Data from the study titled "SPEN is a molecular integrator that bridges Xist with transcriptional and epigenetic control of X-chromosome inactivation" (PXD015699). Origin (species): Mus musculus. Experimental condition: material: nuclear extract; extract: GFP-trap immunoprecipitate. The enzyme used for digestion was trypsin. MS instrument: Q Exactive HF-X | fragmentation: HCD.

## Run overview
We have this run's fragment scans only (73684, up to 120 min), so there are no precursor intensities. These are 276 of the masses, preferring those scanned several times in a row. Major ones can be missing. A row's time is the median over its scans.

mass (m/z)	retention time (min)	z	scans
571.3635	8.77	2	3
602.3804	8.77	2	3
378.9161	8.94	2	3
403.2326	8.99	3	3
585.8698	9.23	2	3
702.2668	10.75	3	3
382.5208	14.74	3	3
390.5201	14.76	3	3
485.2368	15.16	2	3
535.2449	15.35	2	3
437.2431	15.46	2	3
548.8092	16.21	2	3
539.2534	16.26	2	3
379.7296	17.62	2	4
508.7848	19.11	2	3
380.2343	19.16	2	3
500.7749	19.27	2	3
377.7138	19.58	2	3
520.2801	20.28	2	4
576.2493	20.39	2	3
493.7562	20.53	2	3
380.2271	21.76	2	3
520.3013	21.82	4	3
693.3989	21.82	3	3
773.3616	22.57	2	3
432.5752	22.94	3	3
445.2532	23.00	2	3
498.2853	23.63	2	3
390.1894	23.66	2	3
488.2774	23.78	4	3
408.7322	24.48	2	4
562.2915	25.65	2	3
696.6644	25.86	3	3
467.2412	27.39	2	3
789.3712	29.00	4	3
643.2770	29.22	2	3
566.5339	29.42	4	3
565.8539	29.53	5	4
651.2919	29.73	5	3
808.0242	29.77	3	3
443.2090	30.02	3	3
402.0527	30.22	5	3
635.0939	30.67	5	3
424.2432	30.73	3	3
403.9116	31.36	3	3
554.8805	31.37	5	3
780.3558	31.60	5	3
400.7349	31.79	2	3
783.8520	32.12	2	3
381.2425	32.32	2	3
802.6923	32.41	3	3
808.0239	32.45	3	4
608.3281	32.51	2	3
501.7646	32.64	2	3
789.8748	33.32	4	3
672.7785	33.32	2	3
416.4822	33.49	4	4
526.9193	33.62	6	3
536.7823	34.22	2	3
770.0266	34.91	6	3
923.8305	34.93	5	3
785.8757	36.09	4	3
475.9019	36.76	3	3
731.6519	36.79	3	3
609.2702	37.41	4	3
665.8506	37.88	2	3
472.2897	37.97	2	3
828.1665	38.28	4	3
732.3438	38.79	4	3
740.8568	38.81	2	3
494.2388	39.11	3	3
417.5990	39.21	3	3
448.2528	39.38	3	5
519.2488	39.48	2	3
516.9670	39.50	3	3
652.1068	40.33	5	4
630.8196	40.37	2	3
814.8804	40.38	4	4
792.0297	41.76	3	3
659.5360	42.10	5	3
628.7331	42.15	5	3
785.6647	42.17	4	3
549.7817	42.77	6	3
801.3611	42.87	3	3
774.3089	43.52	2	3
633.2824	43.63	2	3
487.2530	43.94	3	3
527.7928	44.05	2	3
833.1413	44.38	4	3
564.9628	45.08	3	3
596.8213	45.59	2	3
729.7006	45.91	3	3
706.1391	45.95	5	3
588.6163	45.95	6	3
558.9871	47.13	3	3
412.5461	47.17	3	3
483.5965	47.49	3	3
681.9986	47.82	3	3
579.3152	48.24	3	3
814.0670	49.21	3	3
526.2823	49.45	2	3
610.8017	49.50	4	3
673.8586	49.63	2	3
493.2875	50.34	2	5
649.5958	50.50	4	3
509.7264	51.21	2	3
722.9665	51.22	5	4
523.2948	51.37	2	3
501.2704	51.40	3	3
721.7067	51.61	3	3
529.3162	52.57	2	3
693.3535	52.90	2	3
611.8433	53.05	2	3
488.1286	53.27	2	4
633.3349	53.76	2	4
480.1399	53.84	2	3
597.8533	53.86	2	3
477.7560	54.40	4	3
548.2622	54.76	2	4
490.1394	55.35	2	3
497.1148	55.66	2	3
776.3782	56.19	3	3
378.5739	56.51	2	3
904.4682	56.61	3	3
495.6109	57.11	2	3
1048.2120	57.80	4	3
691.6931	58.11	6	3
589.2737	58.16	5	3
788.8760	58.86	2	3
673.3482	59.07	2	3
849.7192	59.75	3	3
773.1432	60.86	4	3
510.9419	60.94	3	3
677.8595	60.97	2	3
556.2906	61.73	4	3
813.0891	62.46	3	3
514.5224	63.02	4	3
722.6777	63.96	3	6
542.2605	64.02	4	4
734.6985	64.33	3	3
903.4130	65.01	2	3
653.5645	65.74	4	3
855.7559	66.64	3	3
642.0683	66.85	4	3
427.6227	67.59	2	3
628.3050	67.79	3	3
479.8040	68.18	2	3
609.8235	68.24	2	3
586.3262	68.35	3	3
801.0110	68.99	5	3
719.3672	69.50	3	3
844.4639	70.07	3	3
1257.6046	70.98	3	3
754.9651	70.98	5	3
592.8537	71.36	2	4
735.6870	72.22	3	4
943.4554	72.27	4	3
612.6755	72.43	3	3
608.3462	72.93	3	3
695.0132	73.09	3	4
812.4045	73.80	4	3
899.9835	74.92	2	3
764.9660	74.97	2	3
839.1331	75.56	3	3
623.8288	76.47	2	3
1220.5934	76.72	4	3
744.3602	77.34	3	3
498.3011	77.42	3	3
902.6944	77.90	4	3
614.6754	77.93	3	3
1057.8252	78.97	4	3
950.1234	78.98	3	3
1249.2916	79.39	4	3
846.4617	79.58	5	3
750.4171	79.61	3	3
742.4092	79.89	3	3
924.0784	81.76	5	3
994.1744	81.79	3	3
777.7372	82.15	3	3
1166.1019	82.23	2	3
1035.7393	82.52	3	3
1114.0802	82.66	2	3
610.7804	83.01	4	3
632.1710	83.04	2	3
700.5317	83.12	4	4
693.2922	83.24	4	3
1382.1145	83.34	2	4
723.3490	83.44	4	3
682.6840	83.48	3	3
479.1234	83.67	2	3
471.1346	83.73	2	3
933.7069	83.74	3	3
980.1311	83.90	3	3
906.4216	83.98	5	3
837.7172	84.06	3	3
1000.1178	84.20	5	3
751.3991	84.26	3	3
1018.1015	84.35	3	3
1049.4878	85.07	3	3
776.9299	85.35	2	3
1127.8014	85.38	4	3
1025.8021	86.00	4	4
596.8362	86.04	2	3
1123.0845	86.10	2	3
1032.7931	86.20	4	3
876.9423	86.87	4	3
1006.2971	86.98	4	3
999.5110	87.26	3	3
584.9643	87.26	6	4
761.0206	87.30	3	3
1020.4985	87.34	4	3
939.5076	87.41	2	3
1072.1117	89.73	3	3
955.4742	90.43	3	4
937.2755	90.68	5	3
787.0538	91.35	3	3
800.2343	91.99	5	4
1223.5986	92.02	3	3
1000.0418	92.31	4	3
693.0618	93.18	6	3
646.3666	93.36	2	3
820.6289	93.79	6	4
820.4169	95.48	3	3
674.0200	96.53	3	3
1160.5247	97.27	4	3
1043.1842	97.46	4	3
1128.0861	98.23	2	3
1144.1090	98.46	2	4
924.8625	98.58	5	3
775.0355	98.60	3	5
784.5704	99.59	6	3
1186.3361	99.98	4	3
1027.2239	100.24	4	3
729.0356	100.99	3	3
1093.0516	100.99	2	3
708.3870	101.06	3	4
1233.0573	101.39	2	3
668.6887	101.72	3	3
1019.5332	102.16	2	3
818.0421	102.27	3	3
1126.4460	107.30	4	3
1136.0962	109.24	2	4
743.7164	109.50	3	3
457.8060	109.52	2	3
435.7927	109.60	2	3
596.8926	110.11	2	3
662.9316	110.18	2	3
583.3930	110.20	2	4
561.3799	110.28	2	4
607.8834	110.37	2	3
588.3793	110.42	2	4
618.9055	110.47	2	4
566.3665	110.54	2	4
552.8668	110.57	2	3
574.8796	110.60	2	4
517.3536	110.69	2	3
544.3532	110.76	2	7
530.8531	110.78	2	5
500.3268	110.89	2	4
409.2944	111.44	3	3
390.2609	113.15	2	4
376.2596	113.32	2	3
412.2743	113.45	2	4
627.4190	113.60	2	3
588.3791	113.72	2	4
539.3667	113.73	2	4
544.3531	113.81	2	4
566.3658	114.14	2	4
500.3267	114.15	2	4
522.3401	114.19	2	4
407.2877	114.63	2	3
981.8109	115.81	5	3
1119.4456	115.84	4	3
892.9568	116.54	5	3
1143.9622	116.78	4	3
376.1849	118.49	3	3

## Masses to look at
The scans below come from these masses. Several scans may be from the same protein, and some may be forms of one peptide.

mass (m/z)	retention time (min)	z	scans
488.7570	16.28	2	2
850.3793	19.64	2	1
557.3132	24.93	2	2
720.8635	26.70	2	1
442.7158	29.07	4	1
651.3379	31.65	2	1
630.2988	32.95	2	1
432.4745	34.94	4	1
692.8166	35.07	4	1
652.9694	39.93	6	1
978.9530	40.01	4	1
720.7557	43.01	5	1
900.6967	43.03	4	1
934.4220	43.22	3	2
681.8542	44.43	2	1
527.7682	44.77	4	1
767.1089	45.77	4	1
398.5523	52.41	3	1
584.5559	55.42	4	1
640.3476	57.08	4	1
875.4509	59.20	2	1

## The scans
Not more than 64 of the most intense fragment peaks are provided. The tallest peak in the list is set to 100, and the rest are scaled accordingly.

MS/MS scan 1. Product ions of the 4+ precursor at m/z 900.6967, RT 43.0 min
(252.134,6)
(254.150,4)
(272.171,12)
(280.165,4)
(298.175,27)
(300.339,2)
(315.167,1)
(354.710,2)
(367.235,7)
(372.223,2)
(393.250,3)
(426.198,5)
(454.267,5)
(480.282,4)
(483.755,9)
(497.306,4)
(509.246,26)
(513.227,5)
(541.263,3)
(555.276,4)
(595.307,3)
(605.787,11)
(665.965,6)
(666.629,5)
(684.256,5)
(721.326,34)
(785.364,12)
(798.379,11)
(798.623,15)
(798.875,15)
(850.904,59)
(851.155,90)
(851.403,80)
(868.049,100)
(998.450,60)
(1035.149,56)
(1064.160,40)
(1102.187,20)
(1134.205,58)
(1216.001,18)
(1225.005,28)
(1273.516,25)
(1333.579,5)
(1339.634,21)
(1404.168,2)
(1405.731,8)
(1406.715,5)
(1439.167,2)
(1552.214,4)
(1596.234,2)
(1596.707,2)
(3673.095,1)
Annotated peaks: y5++ (354.710); y7++ +EE (483.755); y8++ +D (541.263); y9++ +E (605.787); y12++ +FPD (785.364); y16++ (998.450); y16+++ (665.965); y22++ (1339.634); y24++ +AQ (1439.167); y26++ +PE (1552.214); y26+++ (1035.149); y27+++ +S (1064.160); y29+++ +PL (1134.205); y29++++ (850.904); b5 (497.306); b13 (1405.731); b3-NH3 (280.165); b4-NH3 (393.250); b5-NH3 (480.282); int PLS (298.175); int PEAQ (426.198); int PKEEA (555.276); int PLSPEA (595.307); y29++++ isotope (851.155); y29++++ 2nd isotope (851.403)
Assignment: AKPLSPEAQPKEEAKPEAEFPDEDEETRLYR
Est. probability: 0.90
Protein: RNA-binding protein 33 (Rbm33, Q9CXK9)

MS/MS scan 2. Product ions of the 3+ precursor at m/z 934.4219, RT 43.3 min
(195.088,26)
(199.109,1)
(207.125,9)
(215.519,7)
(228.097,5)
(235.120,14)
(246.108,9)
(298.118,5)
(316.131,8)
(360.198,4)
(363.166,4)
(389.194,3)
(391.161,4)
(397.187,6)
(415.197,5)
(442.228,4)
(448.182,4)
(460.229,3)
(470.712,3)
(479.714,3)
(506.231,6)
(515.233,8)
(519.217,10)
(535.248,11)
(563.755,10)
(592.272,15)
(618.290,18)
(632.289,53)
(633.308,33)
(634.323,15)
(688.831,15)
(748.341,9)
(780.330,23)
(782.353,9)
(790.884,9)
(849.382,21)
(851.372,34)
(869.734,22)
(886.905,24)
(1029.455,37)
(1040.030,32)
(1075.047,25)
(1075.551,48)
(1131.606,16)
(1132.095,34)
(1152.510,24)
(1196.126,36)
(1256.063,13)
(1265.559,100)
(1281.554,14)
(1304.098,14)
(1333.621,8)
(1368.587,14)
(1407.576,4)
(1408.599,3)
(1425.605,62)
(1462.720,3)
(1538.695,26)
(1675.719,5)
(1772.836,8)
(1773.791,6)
Annotated peaks: y3 +GQR (360.198); y5 +SW (633.308); y6 +D (748.341); y7 +T (849.382); y10 +TMA (1152.510); y11 +E (1281.554); y12 +S (1368.587); y13 +G (1425.605); y14 +L (1538.695); y16++ +PH (886.905); y24++ (1304.098); y24+++ (869.734); b2 +HG (195.088); b4 +PP (389.194); b9++ (479.714); b10 +A (1029.455); b10++ (515.233); b11++ +P (563.755); b12++ +H (632.289); b13++ +L (688.831); b9-H2O++ (470.712); b10-H2O++ (506.231); int PH-CO (207.125); int PH (235.120)
Assignment: HGPPHAMETAPHLGSETMATDSWGQR
Est. probability: 0.99
Protein: Zinc finger protein 646 (Zfp646, Q6NV66)

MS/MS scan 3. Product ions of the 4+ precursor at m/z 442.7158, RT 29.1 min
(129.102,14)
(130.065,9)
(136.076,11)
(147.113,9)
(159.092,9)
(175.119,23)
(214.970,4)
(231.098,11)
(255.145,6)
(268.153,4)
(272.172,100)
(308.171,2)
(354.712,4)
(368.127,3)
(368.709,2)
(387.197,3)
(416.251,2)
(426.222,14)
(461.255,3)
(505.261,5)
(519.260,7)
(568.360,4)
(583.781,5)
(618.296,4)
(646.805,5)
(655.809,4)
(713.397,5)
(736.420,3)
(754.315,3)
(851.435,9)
Annotated peaks: y1 +R (175.119); y2 +P (272.172); y3 +D (387.197); b6++ (368.709); b7 +D (851.435); b7++ (426.222); b8++ +W (519.260); b9++ +E (583.781); b11++ +SG (655.809); y2-NH3 (255.145); b10-H2O++ (618.296); b11-H2O++ (646.805); int ET (231.098); imm(W) (159.092)
Assignment: LVRETHDWESGADPR
Est. probability: 0.99
Protein: Zinc finger protein 646 (Zfp646, Q6NV66)

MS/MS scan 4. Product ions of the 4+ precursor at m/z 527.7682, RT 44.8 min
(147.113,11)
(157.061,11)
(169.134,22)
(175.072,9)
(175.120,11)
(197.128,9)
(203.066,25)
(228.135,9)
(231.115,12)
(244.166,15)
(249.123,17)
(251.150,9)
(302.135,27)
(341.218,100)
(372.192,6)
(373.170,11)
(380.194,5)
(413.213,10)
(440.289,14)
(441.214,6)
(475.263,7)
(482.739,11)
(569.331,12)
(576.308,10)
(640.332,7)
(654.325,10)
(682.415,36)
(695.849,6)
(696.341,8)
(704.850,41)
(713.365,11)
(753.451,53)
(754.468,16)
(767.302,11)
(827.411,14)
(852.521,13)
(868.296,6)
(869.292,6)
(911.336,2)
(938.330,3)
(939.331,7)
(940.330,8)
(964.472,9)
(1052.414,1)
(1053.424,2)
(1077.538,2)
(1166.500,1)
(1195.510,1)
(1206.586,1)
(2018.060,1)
Annotated peaks: y1 +R (175.120); y4 +TAQ (475.263); y5 +T (576.308); y6 +H (713.365); y7 +N (827.411); y8 +H (964.472); y8++ (482.739); y9 +I (1077.538); y10 +E (1206.586); y11++ +T (654.325); y12++ +T (704.850); y6-NH3 (696.341); y12-H2O++ (695.849); b3-H2O (372.192); a2 (249.123); int EIH (380.194)
Assignment: EFLNPVTTEIHNHTTAQR
Est. probability: 0.99
Protein: Zinc finger protein 646 (Zfp646, Q6NV66)
Likely interfering peptide: SDVALEVPPK [z=2] - y1 (147.113); b2 (203.066); y2 (244.166); b3 (302.135); y3 (341.218); b4 (373.170); y4 (440.289); y5 (569.331); y6 (682.415); y7 (753.451); y8 (852.521)

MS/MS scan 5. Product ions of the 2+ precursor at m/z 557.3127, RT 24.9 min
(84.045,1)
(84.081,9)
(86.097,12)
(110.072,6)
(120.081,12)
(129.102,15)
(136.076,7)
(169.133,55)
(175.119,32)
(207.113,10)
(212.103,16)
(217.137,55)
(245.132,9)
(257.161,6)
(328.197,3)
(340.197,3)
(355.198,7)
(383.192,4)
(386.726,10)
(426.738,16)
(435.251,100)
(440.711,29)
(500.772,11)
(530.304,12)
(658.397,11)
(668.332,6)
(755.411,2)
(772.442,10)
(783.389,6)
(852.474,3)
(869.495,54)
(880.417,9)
Annotated peaks: y1 +R (175.119); y4 +QNL (530.304); y5 +K (658.397); y6 +N (772.442); y6++ (386.726); y7 +P (869.495); y7++ (435.251); y8++ +M (500.772); b2 +LM (245.132); y6-NH3 (755.411); y7-NH3 (852.474); y7-NH3++ (426.738); a2 (217.137); int PN (212.103); int KQ (257.161); int PNK (340.197); imm(Q-NH3) (84.045); imm(K-NH3) (84.081); imm(L/I) (86.097)
Assignment: LMPNKQNLR
Est. probability: 0.99
Protein: RNA-binding protein 33 (Rbm33, Q9CXK9)

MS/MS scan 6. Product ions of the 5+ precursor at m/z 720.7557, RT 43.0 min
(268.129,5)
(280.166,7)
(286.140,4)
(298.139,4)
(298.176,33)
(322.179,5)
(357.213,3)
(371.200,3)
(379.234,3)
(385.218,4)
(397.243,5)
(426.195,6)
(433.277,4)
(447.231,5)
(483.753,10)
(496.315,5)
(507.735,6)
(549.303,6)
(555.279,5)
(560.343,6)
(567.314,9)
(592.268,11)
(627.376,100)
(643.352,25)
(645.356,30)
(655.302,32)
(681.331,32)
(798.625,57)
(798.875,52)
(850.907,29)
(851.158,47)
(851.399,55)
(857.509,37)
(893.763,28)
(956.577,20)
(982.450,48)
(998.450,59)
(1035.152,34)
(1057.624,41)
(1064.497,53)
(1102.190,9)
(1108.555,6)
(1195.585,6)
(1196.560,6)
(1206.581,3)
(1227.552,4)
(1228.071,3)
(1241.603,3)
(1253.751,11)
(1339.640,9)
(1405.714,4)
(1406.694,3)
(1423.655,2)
Same neutral mass as scan 1, at another charge and at about the same time. The peaks in common include scan 1's b13, y7++, y16++, y22++ and y26+++.
Annotated peaks: y7++ (483.753); y16++ (998.450); y22++ (1339.640); y26+++ (1035.152); b13 (1405.714); b22++ (1195.585); y8-NH3 (1064.497); b3-NH3 (280.166)
Assignment: AKPLSPEAQPKEEAKPEAEFPDEDEETRLYR
Est. probability: 0.60
Alternatives: another sequence or form 0.40
Protein: RNA-binding protein 33 (Rbm33, Q9CXK9), if the peptide is right
Likely interfering peptide: STPVTVVLPDTKGK [z=2] - b3 (286.140); y4 (433.277); y6 (645.356); y8 (857.509); y9 (956.577); y10 (1057.624); y12 (1253.751)

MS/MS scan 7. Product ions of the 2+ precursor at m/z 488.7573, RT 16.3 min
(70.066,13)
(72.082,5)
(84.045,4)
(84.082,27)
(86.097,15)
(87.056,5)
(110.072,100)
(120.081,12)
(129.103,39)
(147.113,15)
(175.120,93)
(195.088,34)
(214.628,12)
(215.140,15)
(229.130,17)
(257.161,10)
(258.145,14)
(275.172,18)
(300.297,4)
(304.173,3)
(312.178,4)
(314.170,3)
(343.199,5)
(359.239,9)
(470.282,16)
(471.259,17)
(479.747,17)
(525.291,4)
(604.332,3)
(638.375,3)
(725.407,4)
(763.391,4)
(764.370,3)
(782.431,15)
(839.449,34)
Annotated peaks: y1 +R (175.120); y2 +H (312.178); y4 +VN (525.291); y5 +L (638.375); y6 +S (725.407); y7 +G (782.431); y8 +G (839.449); b2 +HG (195.088); int GSL (258.145); imm(V) (72.082); imm(L/I) (86.097); imm(N) (87.056); imm(H) (110.072)
Assignment: HGGSLVNHR
Est. probability: 0.99
Protein: Zinc finger protein 646 (Zfp646, Q6NV66)

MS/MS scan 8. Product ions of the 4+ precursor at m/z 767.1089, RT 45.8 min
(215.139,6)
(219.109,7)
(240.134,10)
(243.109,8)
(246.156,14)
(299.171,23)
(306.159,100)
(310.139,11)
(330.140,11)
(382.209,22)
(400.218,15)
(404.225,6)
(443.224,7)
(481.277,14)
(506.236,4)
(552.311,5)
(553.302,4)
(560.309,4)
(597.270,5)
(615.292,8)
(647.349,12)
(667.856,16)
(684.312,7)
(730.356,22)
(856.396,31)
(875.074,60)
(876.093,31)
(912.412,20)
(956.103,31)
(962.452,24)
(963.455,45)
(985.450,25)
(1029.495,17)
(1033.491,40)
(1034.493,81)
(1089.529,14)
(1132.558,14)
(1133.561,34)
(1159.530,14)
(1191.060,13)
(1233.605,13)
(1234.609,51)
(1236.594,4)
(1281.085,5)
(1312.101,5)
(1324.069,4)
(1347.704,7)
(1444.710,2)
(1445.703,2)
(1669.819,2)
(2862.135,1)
Annotated peaks: y2 +MR (306.159); y5 +PPD (615.292); y11++ (667.856); y19++ (1089.529); y24++ (1312.101); y24+++ (875.074); b5 (443.224); b3-H2O (240.134); int GGQ (243.109); int PPD (310.139); int SGGQ (330.140)
Assignment: LSGGQGGESDGFSHTEGQPQRLPQPPDMR
Est. probability: 0.60
Alternatives: another sequence or form 0.40
Protein: RNA-binding protein 33 (Rbm33, Q9CXK9), if the peptide is right
Likely interfering peptide: NALTVAAEDSGVQTR [z=2] - b3 (299.171); b4 (400.218); y3 (404.225); y6 (647.349); y9 (962.452); y10 (1033.491); y11 (1132.558); y12 (1233.605)

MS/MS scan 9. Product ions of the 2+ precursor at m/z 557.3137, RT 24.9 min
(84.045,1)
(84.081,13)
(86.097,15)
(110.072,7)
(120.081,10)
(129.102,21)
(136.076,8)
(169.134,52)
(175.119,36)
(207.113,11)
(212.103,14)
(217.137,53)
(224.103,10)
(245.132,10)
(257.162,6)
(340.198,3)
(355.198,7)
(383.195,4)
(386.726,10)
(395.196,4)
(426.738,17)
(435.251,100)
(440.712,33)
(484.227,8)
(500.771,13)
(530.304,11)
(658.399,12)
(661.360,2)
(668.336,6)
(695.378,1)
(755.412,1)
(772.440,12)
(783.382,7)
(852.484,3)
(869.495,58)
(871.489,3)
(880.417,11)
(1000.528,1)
Same precursor as scan 5 and at about the same time. Recurring here: that scan's y1, y4, y5, y6, y6++, y7, y7++ and y8++.
Annotated peaks: y1 +R (175.119); y4 +QNL (530.304); y5 +K (658.399); y6 +N (772.440); y6++ (386.726); y7 +P (869.495); y7++ (435.251); y8 +M (1000.528); y8++ (500.771); b2 +LM (245.132); y6-NH3 (755.412); y7-NH3++ (426.738); a2 (217.137); int PN (212.103); int KQ (257.162); int PNK (340.198); int PNKQNL (695.378); imm(Q-NH3) (84.045); imm(K-NH3) (84.081); imm(L/I) (86.097)
Assignment: LMPNKQNLR
Est. probability: 0.99
Protein: RNA-binding protein 33 (Rbm33, Q9CXK9)

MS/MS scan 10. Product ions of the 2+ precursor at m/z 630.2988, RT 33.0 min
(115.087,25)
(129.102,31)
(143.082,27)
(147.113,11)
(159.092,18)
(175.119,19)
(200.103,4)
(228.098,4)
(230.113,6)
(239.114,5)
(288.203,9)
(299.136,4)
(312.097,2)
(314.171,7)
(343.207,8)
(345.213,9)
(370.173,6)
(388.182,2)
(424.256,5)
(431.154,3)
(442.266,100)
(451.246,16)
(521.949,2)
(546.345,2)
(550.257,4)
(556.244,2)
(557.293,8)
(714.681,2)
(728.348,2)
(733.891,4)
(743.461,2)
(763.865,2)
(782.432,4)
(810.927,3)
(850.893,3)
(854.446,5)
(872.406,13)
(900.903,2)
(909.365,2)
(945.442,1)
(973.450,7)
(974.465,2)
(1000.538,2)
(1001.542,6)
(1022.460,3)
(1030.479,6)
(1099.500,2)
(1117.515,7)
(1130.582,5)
Annotated peaks: y1 +K (147.113); y3 +PT (345.213); y4 +P (442.266); y5 +D (557.293); y9 (1030.479); y10 +S (1117.515); b2 +AA (143.082); b3 +S (230.113); b5 +GT (388.182); y1-H2O (129.102); y4-H2O (424.256); y10-H2O (1099.500); y10-H2O++ (550.257); b5-H2O (370.173); a2 (115.087); int WED (431.154); imm(W) (159.092)
Assignment: AASGTWEDPPTK
Est. probability: 0.99
Protein: Zinc finger protein 646 (Zfp646, Q6NV66)

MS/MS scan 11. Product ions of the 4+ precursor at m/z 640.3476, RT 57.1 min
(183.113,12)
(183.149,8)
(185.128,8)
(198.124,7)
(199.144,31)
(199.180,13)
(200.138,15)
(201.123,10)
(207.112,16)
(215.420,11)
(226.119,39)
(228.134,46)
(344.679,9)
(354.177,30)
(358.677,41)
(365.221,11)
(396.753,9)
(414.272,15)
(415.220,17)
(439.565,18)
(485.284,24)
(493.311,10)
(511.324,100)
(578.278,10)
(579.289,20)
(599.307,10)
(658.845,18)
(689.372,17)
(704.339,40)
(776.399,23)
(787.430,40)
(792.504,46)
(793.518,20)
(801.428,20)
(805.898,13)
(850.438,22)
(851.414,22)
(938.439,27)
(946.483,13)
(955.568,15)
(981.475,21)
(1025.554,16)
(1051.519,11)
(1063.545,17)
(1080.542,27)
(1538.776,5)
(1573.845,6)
Annotated peaks: y4 (414.272); y5 +P (511.324); y8 +PAI (792.504); y8++ (396.753); y9 +Y (955.568); y13++ (689.372); y15 +PV (1573.845); y15++ (787.430); y22+++ (801.428); int PQQ (354.177); int IPPG (365.221); int PQQPQ (579.289)
Assignment: GVPQQPQHLPVGPHMYPAIPPGIK
Est. probability: 0.90
Protein: RNA-binding protein 33 (Rbm33, Q9CXK9)
Likely interfering peptide: LNISFPATGCQK [z=2] - b2 (228.134); y7 (704.339); y8 (851.414); y9 (938.439); y10 (1051.519)

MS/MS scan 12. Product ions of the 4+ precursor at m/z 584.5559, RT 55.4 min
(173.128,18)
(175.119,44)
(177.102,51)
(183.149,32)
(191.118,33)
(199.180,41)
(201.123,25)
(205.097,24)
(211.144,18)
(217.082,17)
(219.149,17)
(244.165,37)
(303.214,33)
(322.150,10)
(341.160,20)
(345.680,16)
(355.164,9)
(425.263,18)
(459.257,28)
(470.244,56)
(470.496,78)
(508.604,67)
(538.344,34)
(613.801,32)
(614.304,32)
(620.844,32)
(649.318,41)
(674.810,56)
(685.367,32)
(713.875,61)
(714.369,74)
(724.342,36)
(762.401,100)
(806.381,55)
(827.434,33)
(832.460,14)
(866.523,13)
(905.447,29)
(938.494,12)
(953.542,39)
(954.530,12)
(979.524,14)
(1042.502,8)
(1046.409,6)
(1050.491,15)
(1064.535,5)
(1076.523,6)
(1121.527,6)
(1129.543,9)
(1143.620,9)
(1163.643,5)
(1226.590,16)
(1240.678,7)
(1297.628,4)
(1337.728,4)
Annotated peaks: y1 +R (175.119); y7 (806.381); y8 +V (905.447); y9 +H (1042.502); y10 +S (1129.543); y11 +P (1226.590); y11++ (613.801); y12 +A (1297.628); y12++ (649.318); b7 (827.434); y11++ isotope (614.304)
Assignment: NSNLRELPIAPSHVLEMSGNR via the M+1 peak
Est. probability: 0.90
Protein: RNA-binding protein 33 (Rbm33, Q9CXK9)

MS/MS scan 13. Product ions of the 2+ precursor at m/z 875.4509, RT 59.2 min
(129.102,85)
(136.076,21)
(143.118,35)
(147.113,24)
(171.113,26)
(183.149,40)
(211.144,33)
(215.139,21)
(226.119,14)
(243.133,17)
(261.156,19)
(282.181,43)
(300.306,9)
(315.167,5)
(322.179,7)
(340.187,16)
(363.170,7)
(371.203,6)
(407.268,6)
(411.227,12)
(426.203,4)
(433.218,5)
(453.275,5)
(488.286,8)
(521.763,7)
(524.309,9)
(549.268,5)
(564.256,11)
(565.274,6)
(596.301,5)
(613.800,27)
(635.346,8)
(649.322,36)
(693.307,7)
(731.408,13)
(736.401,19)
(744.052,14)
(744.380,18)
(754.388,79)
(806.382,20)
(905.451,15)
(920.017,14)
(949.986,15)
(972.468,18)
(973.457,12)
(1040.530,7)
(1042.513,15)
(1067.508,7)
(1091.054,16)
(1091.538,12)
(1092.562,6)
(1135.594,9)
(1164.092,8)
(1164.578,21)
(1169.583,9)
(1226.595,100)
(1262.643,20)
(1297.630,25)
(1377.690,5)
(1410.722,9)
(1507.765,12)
Annotated peaks: y4 (433.218); y5 +M (564.256); y6 +E (693.307); y7 +L (806.382); y8 +V (905.451); y9 +H (1042.513); y9++ (521.763); y10++ +S (565.274); y11 +P (1226.595); y11++ (613.800); y12 +A (1297.630); y12++ (649.322); y13 +I (1410.722); y14 +P (1507.765); y14++ (754.388); b2 +EL (243.133); b3 +P (340.187); b4 +I (453.275); b5 +A (524.309); b3-H2O (322.179); a2 (215.139); int LP-CO (183.149); int LP (211.144); int PIA (282.181)
Assignment: ELPIAPSHVLEMSGNR
Est. probability: 0.99
Protein: RNA-binding protein 33 (Rbm33, Q9CXK9)

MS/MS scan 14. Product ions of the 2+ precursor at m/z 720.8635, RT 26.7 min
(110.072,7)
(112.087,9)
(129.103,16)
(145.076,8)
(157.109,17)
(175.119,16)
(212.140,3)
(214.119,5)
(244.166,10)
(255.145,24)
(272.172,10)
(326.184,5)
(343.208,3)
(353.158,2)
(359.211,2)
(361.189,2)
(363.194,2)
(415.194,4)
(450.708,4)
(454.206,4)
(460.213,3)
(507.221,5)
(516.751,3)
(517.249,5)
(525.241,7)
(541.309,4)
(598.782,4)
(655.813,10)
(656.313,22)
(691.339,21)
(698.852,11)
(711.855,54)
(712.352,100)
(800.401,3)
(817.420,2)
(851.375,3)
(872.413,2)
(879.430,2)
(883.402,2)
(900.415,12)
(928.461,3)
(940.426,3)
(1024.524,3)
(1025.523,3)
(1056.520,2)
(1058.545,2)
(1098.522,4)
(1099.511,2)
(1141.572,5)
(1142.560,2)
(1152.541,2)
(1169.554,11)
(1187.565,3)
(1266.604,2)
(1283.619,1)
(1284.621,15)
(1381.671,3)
Annotated peaks: y1 +R (175.119); y2 +P (272.172); y3 +A (343.208); y5 +PT (541.309); y7 +MQ (800.401); y8 +Q (928.461); y9 +Q (1056.520); y10 +M (1187.565); y11 +P (1284.621); b7 (900.415); b7++ (450.708); b9 +PT (1098.522); b10 +A (1169.554); b11 +P (1266.604); y1-H2O (157.109); y2-NH3 (255.145); y3-NH3 (326.184); b7-NH3 (883.402); b10-NH3 (1152.541); precursor-H2O++ (711.855); precursor-NH3++ (712.352); imm(R-NH3) (112.087)
Assignment: RPMQQMQPTAPR
Est. probability: 0.99
Protein: RNA-binding protein 33 (Rbm33, Q9CXK9)

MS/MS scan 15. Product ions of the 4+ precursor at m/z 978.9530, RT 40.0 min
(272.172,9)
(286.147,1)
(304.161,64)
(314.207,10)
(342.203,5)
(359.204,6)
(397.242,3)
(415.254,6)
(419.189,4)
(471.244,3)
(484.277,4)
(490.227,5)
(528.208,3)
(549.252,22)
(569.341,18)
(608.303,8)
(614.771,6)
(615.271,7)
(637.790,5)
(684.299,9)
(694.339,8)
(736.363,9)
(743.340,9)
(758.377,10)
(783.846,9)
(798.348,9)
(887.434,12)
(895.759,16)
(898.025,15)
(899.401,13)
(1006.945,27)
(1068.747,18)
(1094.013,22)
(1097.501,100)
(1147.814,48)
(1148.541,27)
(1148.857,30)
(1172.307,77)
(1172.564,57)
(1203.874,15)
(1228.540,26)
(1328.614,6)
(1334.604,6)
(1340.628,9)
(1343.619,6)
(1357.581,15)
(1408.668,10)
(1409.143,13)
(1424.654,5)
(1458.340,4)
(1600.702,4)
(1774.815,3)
Annotated peaks: y2 +ER (304.161); y3 +D (419.189); y4 +A (490.227); y6 +GH (684.299); y7 +N (798.348); y8 +T (899.401); y10 +PT (1097.501); y10++ (549.252); y11 +M (1228.540); y11++ (614.771); y12 +E (1357.581); y13++ +K (743.340); y14 +D (1600.702); y17++ +PWE (1006.945); b3 +DLL (342.203); b4 +E (471.244); b5 +H (608.303); b6 +Q (736.363); b11++ (637.790); b12++ +L (694.339); b13++ +K (758.377); b22+++ (895.759); b23++ +M (1408.668); b31+++ (1203.874); y2-H2O (286.147); b19-NH3++ (1148.541); b22-NH3++ (1334.604); a3 (314.207); int PWED (528.208); y11++ isotope (615.271)
Assignment: DLLEHQQSHEGLKQEQPWEDKEMPTTNGHADER
Est. probability: 0.99
Protein: Zinc finger protein 646 (Zfp646, Q6NV66)

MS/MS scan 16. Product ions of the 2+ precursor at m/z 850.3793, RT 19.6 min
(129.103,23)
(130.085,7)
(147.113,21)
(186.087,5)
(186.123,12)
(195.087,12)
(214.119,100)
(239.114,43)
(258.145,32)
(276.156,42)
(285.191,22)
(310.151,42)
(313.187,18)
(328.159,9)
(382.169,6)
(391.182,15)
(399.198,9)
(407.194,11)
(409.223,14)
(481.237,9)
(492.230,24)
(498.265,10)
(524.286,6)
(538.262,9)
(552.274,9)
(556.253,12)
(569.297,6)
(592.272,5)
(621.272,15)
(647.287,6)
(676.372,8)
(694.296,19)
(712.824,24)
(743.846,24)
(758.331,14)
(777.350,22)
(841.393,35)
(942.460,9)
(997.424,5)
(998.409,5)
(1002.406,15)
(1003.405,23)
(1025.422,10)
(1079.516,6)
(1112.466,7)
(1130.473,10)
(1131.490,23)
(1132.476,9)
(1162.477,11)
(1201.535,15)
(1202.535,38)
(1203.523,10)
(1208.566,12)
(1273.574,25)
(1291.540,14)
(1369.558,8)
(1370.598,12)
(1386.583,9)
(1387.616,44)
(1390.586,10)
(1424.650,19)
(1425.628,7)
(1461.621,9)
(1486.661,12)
Annotated peaks: y1 +K (147.113); y2 +E (276.156); y3 +M (407.194); y5 +GQ (592.272); y9 (1025.422); y10 +H (1162.477); y11 +E (1291.540); y12 +V (1390.586); y13 +A (1461.621); b2 +TH (239.114); b3 +A (310.151); b4 +V (409.223); b5 +E (538.262); b12++ (647.287); y1-H2O (129.103); y1-NH3 (130.085); y2-H2O (258.145)
Assignment: THAVEHSQMSGQMEK
Est. probability: 0.99
Protein: Zinc finger protein 646 (Zfp646, Q6NV66)
Likely interfering peptide: GGVVNAAKDEHETDEK [z=2] - b3 (214.119); b4 (313.187); y3 (391.182); y4 (492.230); b6 (498.265); y5 (621.272); y6 (758.331); y8 (1002.406); y10 (1201.535)

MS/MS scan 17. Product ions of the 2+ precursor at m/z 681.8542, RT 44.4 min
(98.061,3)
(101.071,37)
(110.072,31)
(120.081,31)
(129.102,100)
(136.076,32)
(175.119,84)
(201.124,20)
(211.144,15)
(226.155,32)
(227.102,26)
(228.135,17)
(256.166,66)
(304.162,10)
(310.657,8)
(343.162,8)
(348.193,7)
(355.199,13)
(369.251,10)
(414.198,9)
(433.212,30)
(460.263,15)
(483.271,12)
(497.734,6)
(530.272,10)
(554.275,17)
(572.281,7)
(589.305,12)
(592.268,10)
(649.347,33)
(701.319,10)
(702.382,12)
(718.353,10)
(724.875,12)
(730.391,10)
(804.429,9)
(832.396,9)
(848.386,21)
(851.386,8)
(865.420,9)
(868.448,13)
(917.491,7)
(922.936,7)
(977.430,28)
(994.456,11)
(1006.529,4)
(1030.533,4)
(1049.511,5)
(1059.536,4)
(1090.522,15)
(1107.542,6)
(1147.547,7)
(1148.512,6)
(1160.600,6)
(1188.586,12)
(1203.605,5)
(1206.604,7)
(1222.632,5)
Annotated peaks: y1 +R (175.119); y2 +E (304.162); y3 +R (460.263); y4 +E (589.305); y5 +E (718.353); y6 +F (865.420); y6++ (433.212); y7 +E (994.456); y7++ (497.734); y8 +L (1107.542); y8++ (554.275); b3 +AAL (256.166); b4 +L (369.251); b9++ (530.272); b10 +E (1188.586); y4-NH3 (572.281); y5-NH3 (701.319); y6-NH3 (848.386); y7-NH3 (977.430); y8-NH3 (1090.522); y9-NH3 (1203.605); a10 (1160.600); imm(F) (120.081)
Assignment: AALLEFEERER
Est. probability: 0.99
Protein: RNA-binding protein 33 (Rbm33, Q9CXK9)

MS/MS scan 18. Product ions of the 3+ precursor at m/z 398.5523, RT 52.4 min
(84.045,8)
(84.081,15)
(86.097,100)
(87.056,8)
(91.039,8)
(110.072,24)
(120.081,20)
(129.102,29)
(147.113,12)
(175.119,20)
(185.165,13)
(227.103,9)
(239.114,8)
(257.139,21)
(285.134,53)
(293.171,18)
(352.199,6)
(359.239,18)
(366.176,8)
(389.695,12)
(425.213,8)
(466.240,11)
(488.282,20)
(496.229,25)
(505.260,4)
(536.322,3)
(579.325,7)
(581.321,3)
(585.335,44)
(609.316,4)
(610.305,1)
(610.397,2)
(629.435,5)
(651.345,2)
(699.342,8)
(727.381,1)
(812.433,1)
Annotated peaks: y1 +R (175.119); y3 +LA (359.239); y4 +E (488.282); y5 +P (585.335); y5++ (293.171); b2 +HF (285.134); b4 +PN (496.229); b5 +L (609.316); b8-NH3++ (466.240); a2 (257.139); a5 (581.321); int PE (227.103); imm(E-H2O) (84.045); imm(L/I) (86.097); imm(N) (87.056); imm(H) (110.072); imm(F) (120.081)
Assignment: HFPNLPELAR
Est. probability: 0.99
Protein: Zinc finger protein 646 (Zfp646, Q6NV66)

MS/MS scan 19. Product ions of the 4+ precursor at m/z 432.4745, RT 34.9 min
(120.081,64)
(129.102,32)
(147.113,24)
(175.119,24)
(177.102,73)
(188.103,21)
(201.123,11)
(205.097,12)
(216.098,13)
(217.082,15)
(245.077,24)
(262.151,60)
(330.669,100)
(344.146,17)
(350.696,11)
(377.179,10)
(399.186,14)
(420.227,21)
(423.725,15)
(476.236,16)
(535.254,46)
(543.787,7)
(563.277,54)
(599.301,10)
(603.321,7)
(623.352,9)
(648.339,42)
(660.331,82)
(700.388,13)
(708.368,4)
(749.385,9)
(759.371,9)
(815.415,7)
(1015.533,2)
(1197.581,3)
Annotated peaks: y1 +K (147.113); y5 (700.388); y5++ (350.696); y6 +D (815.415); y8 +SL (1015.533); y9++ +A (543.787); b3 +VDE (344.146); y1-H2O (129.102)
Assignment: VDEVPTASLDHRPYK
Est. probability: 0.90
Protein: Zinc finger protein 646 (Zfp646, Q6NV66)

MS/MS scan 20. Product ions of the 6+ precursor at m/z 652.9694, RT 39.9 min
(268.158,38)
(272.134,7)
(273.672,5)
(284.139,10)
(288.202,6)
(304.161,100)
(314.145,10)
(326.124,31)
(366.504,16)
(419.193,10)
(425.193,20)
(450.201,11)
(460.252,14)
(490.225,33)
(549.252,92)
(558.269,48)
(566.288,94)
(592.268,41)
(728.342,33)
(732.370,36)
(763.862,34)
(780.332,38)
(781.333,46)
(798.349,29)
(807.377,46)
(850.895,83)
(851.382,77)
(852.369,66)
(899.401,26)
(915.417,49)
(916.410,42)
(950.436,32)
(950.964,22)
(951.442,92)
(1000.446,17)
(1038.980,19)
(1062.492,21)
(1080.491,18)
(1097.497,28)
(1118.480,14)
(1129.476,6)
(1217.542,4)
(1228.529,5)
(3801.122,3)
Same neutral mass as scan 15, at another charge and at about the same time. The peaks in common include scan 15's y2, y3, y4, y7, y8, y10, y10++ and y11.
Annotated peaks: y2 +ER (304.161); y3 +D (419.193); y4 +A (490.225); y5++ +H (314.145); y7 +NG (798.349); y8 +T (899.401); y8++ (450.201); y9 +T (1000.446); y10 +P (1097.497); y10++ (549.252); y10+++ (366.504); y11 +M (1228.529); b16++ (950.964); y7-H2O (780.332); int PW (284.139)
Assignment: DLLEHQQSHEGLKQEQPWEDKEMPTTNGHADER
Est. probability: 0.90
Protein: Zinc finger protein 646 (Zfp646, Q6NV66)

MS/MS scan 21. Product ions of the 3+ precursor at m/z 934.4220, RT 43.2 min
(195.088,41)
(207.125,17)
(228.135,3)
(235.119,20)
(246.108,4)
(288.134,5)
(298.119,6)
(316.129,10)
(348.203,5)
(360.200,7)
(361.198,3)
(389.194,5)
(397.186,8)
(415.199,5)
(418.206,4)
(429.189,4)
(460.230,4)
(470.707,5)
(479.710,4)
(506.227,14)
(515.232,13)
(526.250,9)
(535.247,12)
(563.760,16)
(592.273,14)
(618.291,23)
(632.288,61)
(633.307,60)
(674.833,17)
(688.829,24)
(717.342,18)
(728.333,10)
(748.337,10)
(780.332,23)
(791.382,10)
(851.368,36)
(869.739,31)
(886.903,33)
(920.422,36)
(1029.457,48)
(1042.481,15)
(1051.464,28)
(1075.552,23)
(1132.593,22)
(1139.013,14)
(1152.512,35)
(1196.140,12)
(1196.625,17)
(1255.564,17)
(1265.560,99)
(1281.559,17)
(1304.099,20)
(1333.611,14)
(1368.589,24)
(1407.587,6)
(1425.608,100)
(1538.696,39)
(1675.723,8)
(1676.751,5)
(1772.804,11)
The same precursor as scan 2 and at about the same time. Shared peaks include that scan's y6, y10, y11, y12, y13, y14, y16++ and y24++.
Annotated peaks: y3 +GQR (360.200); y5 +SW (633.307); y6 +D (748.337); y8 +AT (920.422); y9 +M (1051.464); y10 +T (1152.512); y11 +E (1281.559); y12 +S (1368.589); y13 +G (1425.608); y14 +L (1538.696); y16 +PH (1772.804); y16++ (886.903); y23++ (1255.564); y24++ +P (1304.099); b2 +HG (195.088); b4 +PP (389.194); b5 +H (526.250); b7 +AM (728.333); b8++ +E (429.189); b9++ +T (479.710); b10 +A (1029.457); b10++ (515.232); b11++ +P (563.760); b12++ +H (632.288); b13++ +L (688.829); b14++ +G (717.342); y13-H2O (1407.587); b9-H2O++ (470.707); b10-H2O++ (506.227); a4 (361.198); int PH-CO (207.125); int PH (235.119); int PHL (348.203)
Assignment: HGPPHAMETAPHLGSETMATDSWGQR
Est. probability: 0.99
Protein: Zinc finger protein 646 (Zfp646, Q6NV66)

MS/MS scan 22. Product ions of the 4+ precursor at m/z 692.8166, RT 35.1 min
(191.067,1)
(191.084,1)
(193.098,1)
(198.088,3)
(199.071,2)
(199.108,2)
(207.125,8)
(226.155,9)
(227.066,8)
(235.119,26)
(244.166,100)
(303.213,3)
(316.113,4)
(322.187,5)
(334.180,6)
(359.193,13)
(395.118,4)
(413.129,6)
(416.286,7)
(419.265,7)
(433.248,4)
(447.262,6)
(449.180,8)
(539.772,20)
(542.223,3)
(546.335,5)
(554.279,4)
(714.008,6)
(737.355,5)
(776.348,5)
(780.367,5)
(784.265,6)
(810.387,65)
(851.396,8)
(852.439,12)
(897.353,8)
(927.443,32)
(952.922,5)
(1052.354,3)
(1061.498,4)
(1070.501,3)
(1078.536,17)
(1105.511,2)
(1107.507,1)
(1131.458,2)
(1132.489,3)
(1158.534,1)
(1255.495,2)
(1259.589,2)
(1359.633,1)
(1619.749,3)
Annotated peaks: y4 (554.279); y7 +NLA (852.439); y9 +PE (1078.536); y9++ (539.772); y12 +GSH (1359.633); y14 +PY (1619.749); y14++ (810.387); y16++ +PH (927.443); y20++ (1105.511); y20+++ (737.355); y21+++ +E (780.367); y9-NH3 (1061.498); b2-NH3 (227.066); b4-NH3 (413.129); b8-H2O (784.265); b9-H2O (897.353); b11-H2O (1131.458); int PH-CO (207.125); int PH (235.119); int GEE (316.113)
Assignment: QDGEEADGIPHPYGSHPENLANHQR
Est. probability: 0.90
Protein: Zinc finger protein 646 (Zfp646, Q6NV66)

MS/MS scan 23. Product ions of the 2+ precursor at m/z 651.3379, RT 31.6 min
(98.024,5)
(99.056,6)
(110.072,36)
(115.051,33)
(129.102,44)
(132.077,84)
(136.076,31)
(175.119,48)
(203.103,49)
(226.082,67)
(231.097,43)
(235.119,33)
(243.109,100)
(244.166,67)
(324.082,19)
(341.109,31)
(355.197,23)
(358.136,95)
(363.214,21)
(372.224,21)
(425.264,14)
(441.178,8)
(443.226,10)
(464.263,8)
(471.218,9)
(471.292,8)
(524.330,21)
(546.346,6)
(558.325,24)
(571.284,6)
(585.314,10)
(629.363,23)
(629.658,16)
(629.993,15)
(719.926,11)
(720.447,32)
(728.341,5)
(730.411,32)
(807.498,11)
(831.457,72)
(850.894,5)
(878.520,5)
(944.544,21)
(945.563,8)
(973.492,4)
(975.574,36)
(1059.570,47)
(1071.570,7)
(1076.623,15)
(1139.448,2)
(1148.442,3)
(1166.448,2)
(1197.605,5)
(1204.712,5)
Annotated peaks: y2 +PK (244.166); y3 +Q (372.224); y4 +V (471.292); y5 +S (558.325); y6 +A (629.363); y7 +T (730.411); y8 +T (831.457); y9 +I (944.544); y10 +D (1059.570); b2 +NQ (243.109); b3 +D (358.136); b4 +I (471.218); y1-H2O (129.102); y3-NH3 (355.197); y9-NH3++ (464.263); y11-H2O++ (585.314); b2-NH3 (226.082); b3-NH3 (341.109); a4 (443.226); int TT (203.103)
Assignment: NQDITTASVQPK
Est. probability: 0.99
Protein: RNA-binding protein 33 (Rbm33, Q9CXK9)

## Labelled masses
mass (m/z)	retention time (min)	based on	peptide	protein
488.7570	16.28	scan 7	HGGSLVNHR	Zfp646
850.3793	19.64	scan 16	THAVEHSQMSGQMEK	Zfp646
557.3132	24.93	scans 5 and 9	LMPNKQNLR	Rbm33
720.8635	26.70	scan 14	RPMQQMQPTAPR	Rbm33
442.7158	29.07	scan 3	LVRETHDWESGADPR	Zfp646
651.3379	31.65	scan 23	NQDITTASVQPK	Rbm33
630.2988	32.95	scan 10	AASGTWEDPPTK	Zfp646
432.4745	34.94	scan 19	VDEVPTASLDHRPYK	Zfp646
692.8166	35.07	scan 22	QDGEEADGIPHPYGSHPENLANHQR	Zfp646
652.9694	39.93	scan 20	DLLEHQQSHEGLKQEQPWEDKEMPTTNGHADER	Zfp646
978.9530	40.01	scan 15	DLLEHQQSHEGLKQEQPWEDKEMPTTNGHADER	Zfp646
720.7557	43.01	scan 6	AKPLSPEAQPKEEAKPEAEFPDEDEETRLYR (uncertain)	Rbm33, if the peptide is right
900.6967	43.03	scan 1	AKPLSPEAQPKEEAKPEAEFPDEDEETRLYR	Rbm33
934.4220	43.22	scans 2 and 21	HGPPHAMETAPHLGSETMATDSWGQR	Zfp646
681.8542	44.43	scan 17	AALLEFEERER	Rbm33
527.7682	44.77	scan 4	EFLNPVTTEIHNHTTAQR	Zfp646
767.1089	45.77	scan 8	LSGGQGGESDGFSHTEGQPQRLPQPPDMR (uncertain)	Rbm33, if the peptide is right
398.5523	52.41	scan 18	HFPNLPELAR	Zfp646
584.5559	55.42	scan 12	NSNLRELPIAPSHVLEMSGNR via the M+1 peak	Rbm33
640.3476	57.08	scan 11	GVPQQPQHLPVGPHMYPAIPPGIK	Rbm33
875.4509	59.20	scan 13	ELPIAPSHVLEMSGNR	Rbm33

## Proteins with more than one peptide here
- Scans 1, 5, 9, 11, 12, 13, 14, 17 and 23: 8 peptides of RNA-binding protein 33 (Rbm33, Q9CXK9). These scans cover residues 292-302, 744-776, 812-842, 946-957, 1090-1113 and 1142-1150 of its 1231 residues. Scans 6 and 8 may belong here too.
- Scans 2, 3, 4, 7, 10, 15, 16, 18, 19, 20, 21 and 22: 10 peptides of Zinc finger protein 646 (Zfp646, Q6NV66). These scans cover residues 16-25, 36-60, 97-122, 135-161, 300-332, 444-458, 1046-1054, 1532-1549 and 1571-1585 of its 1788 residues.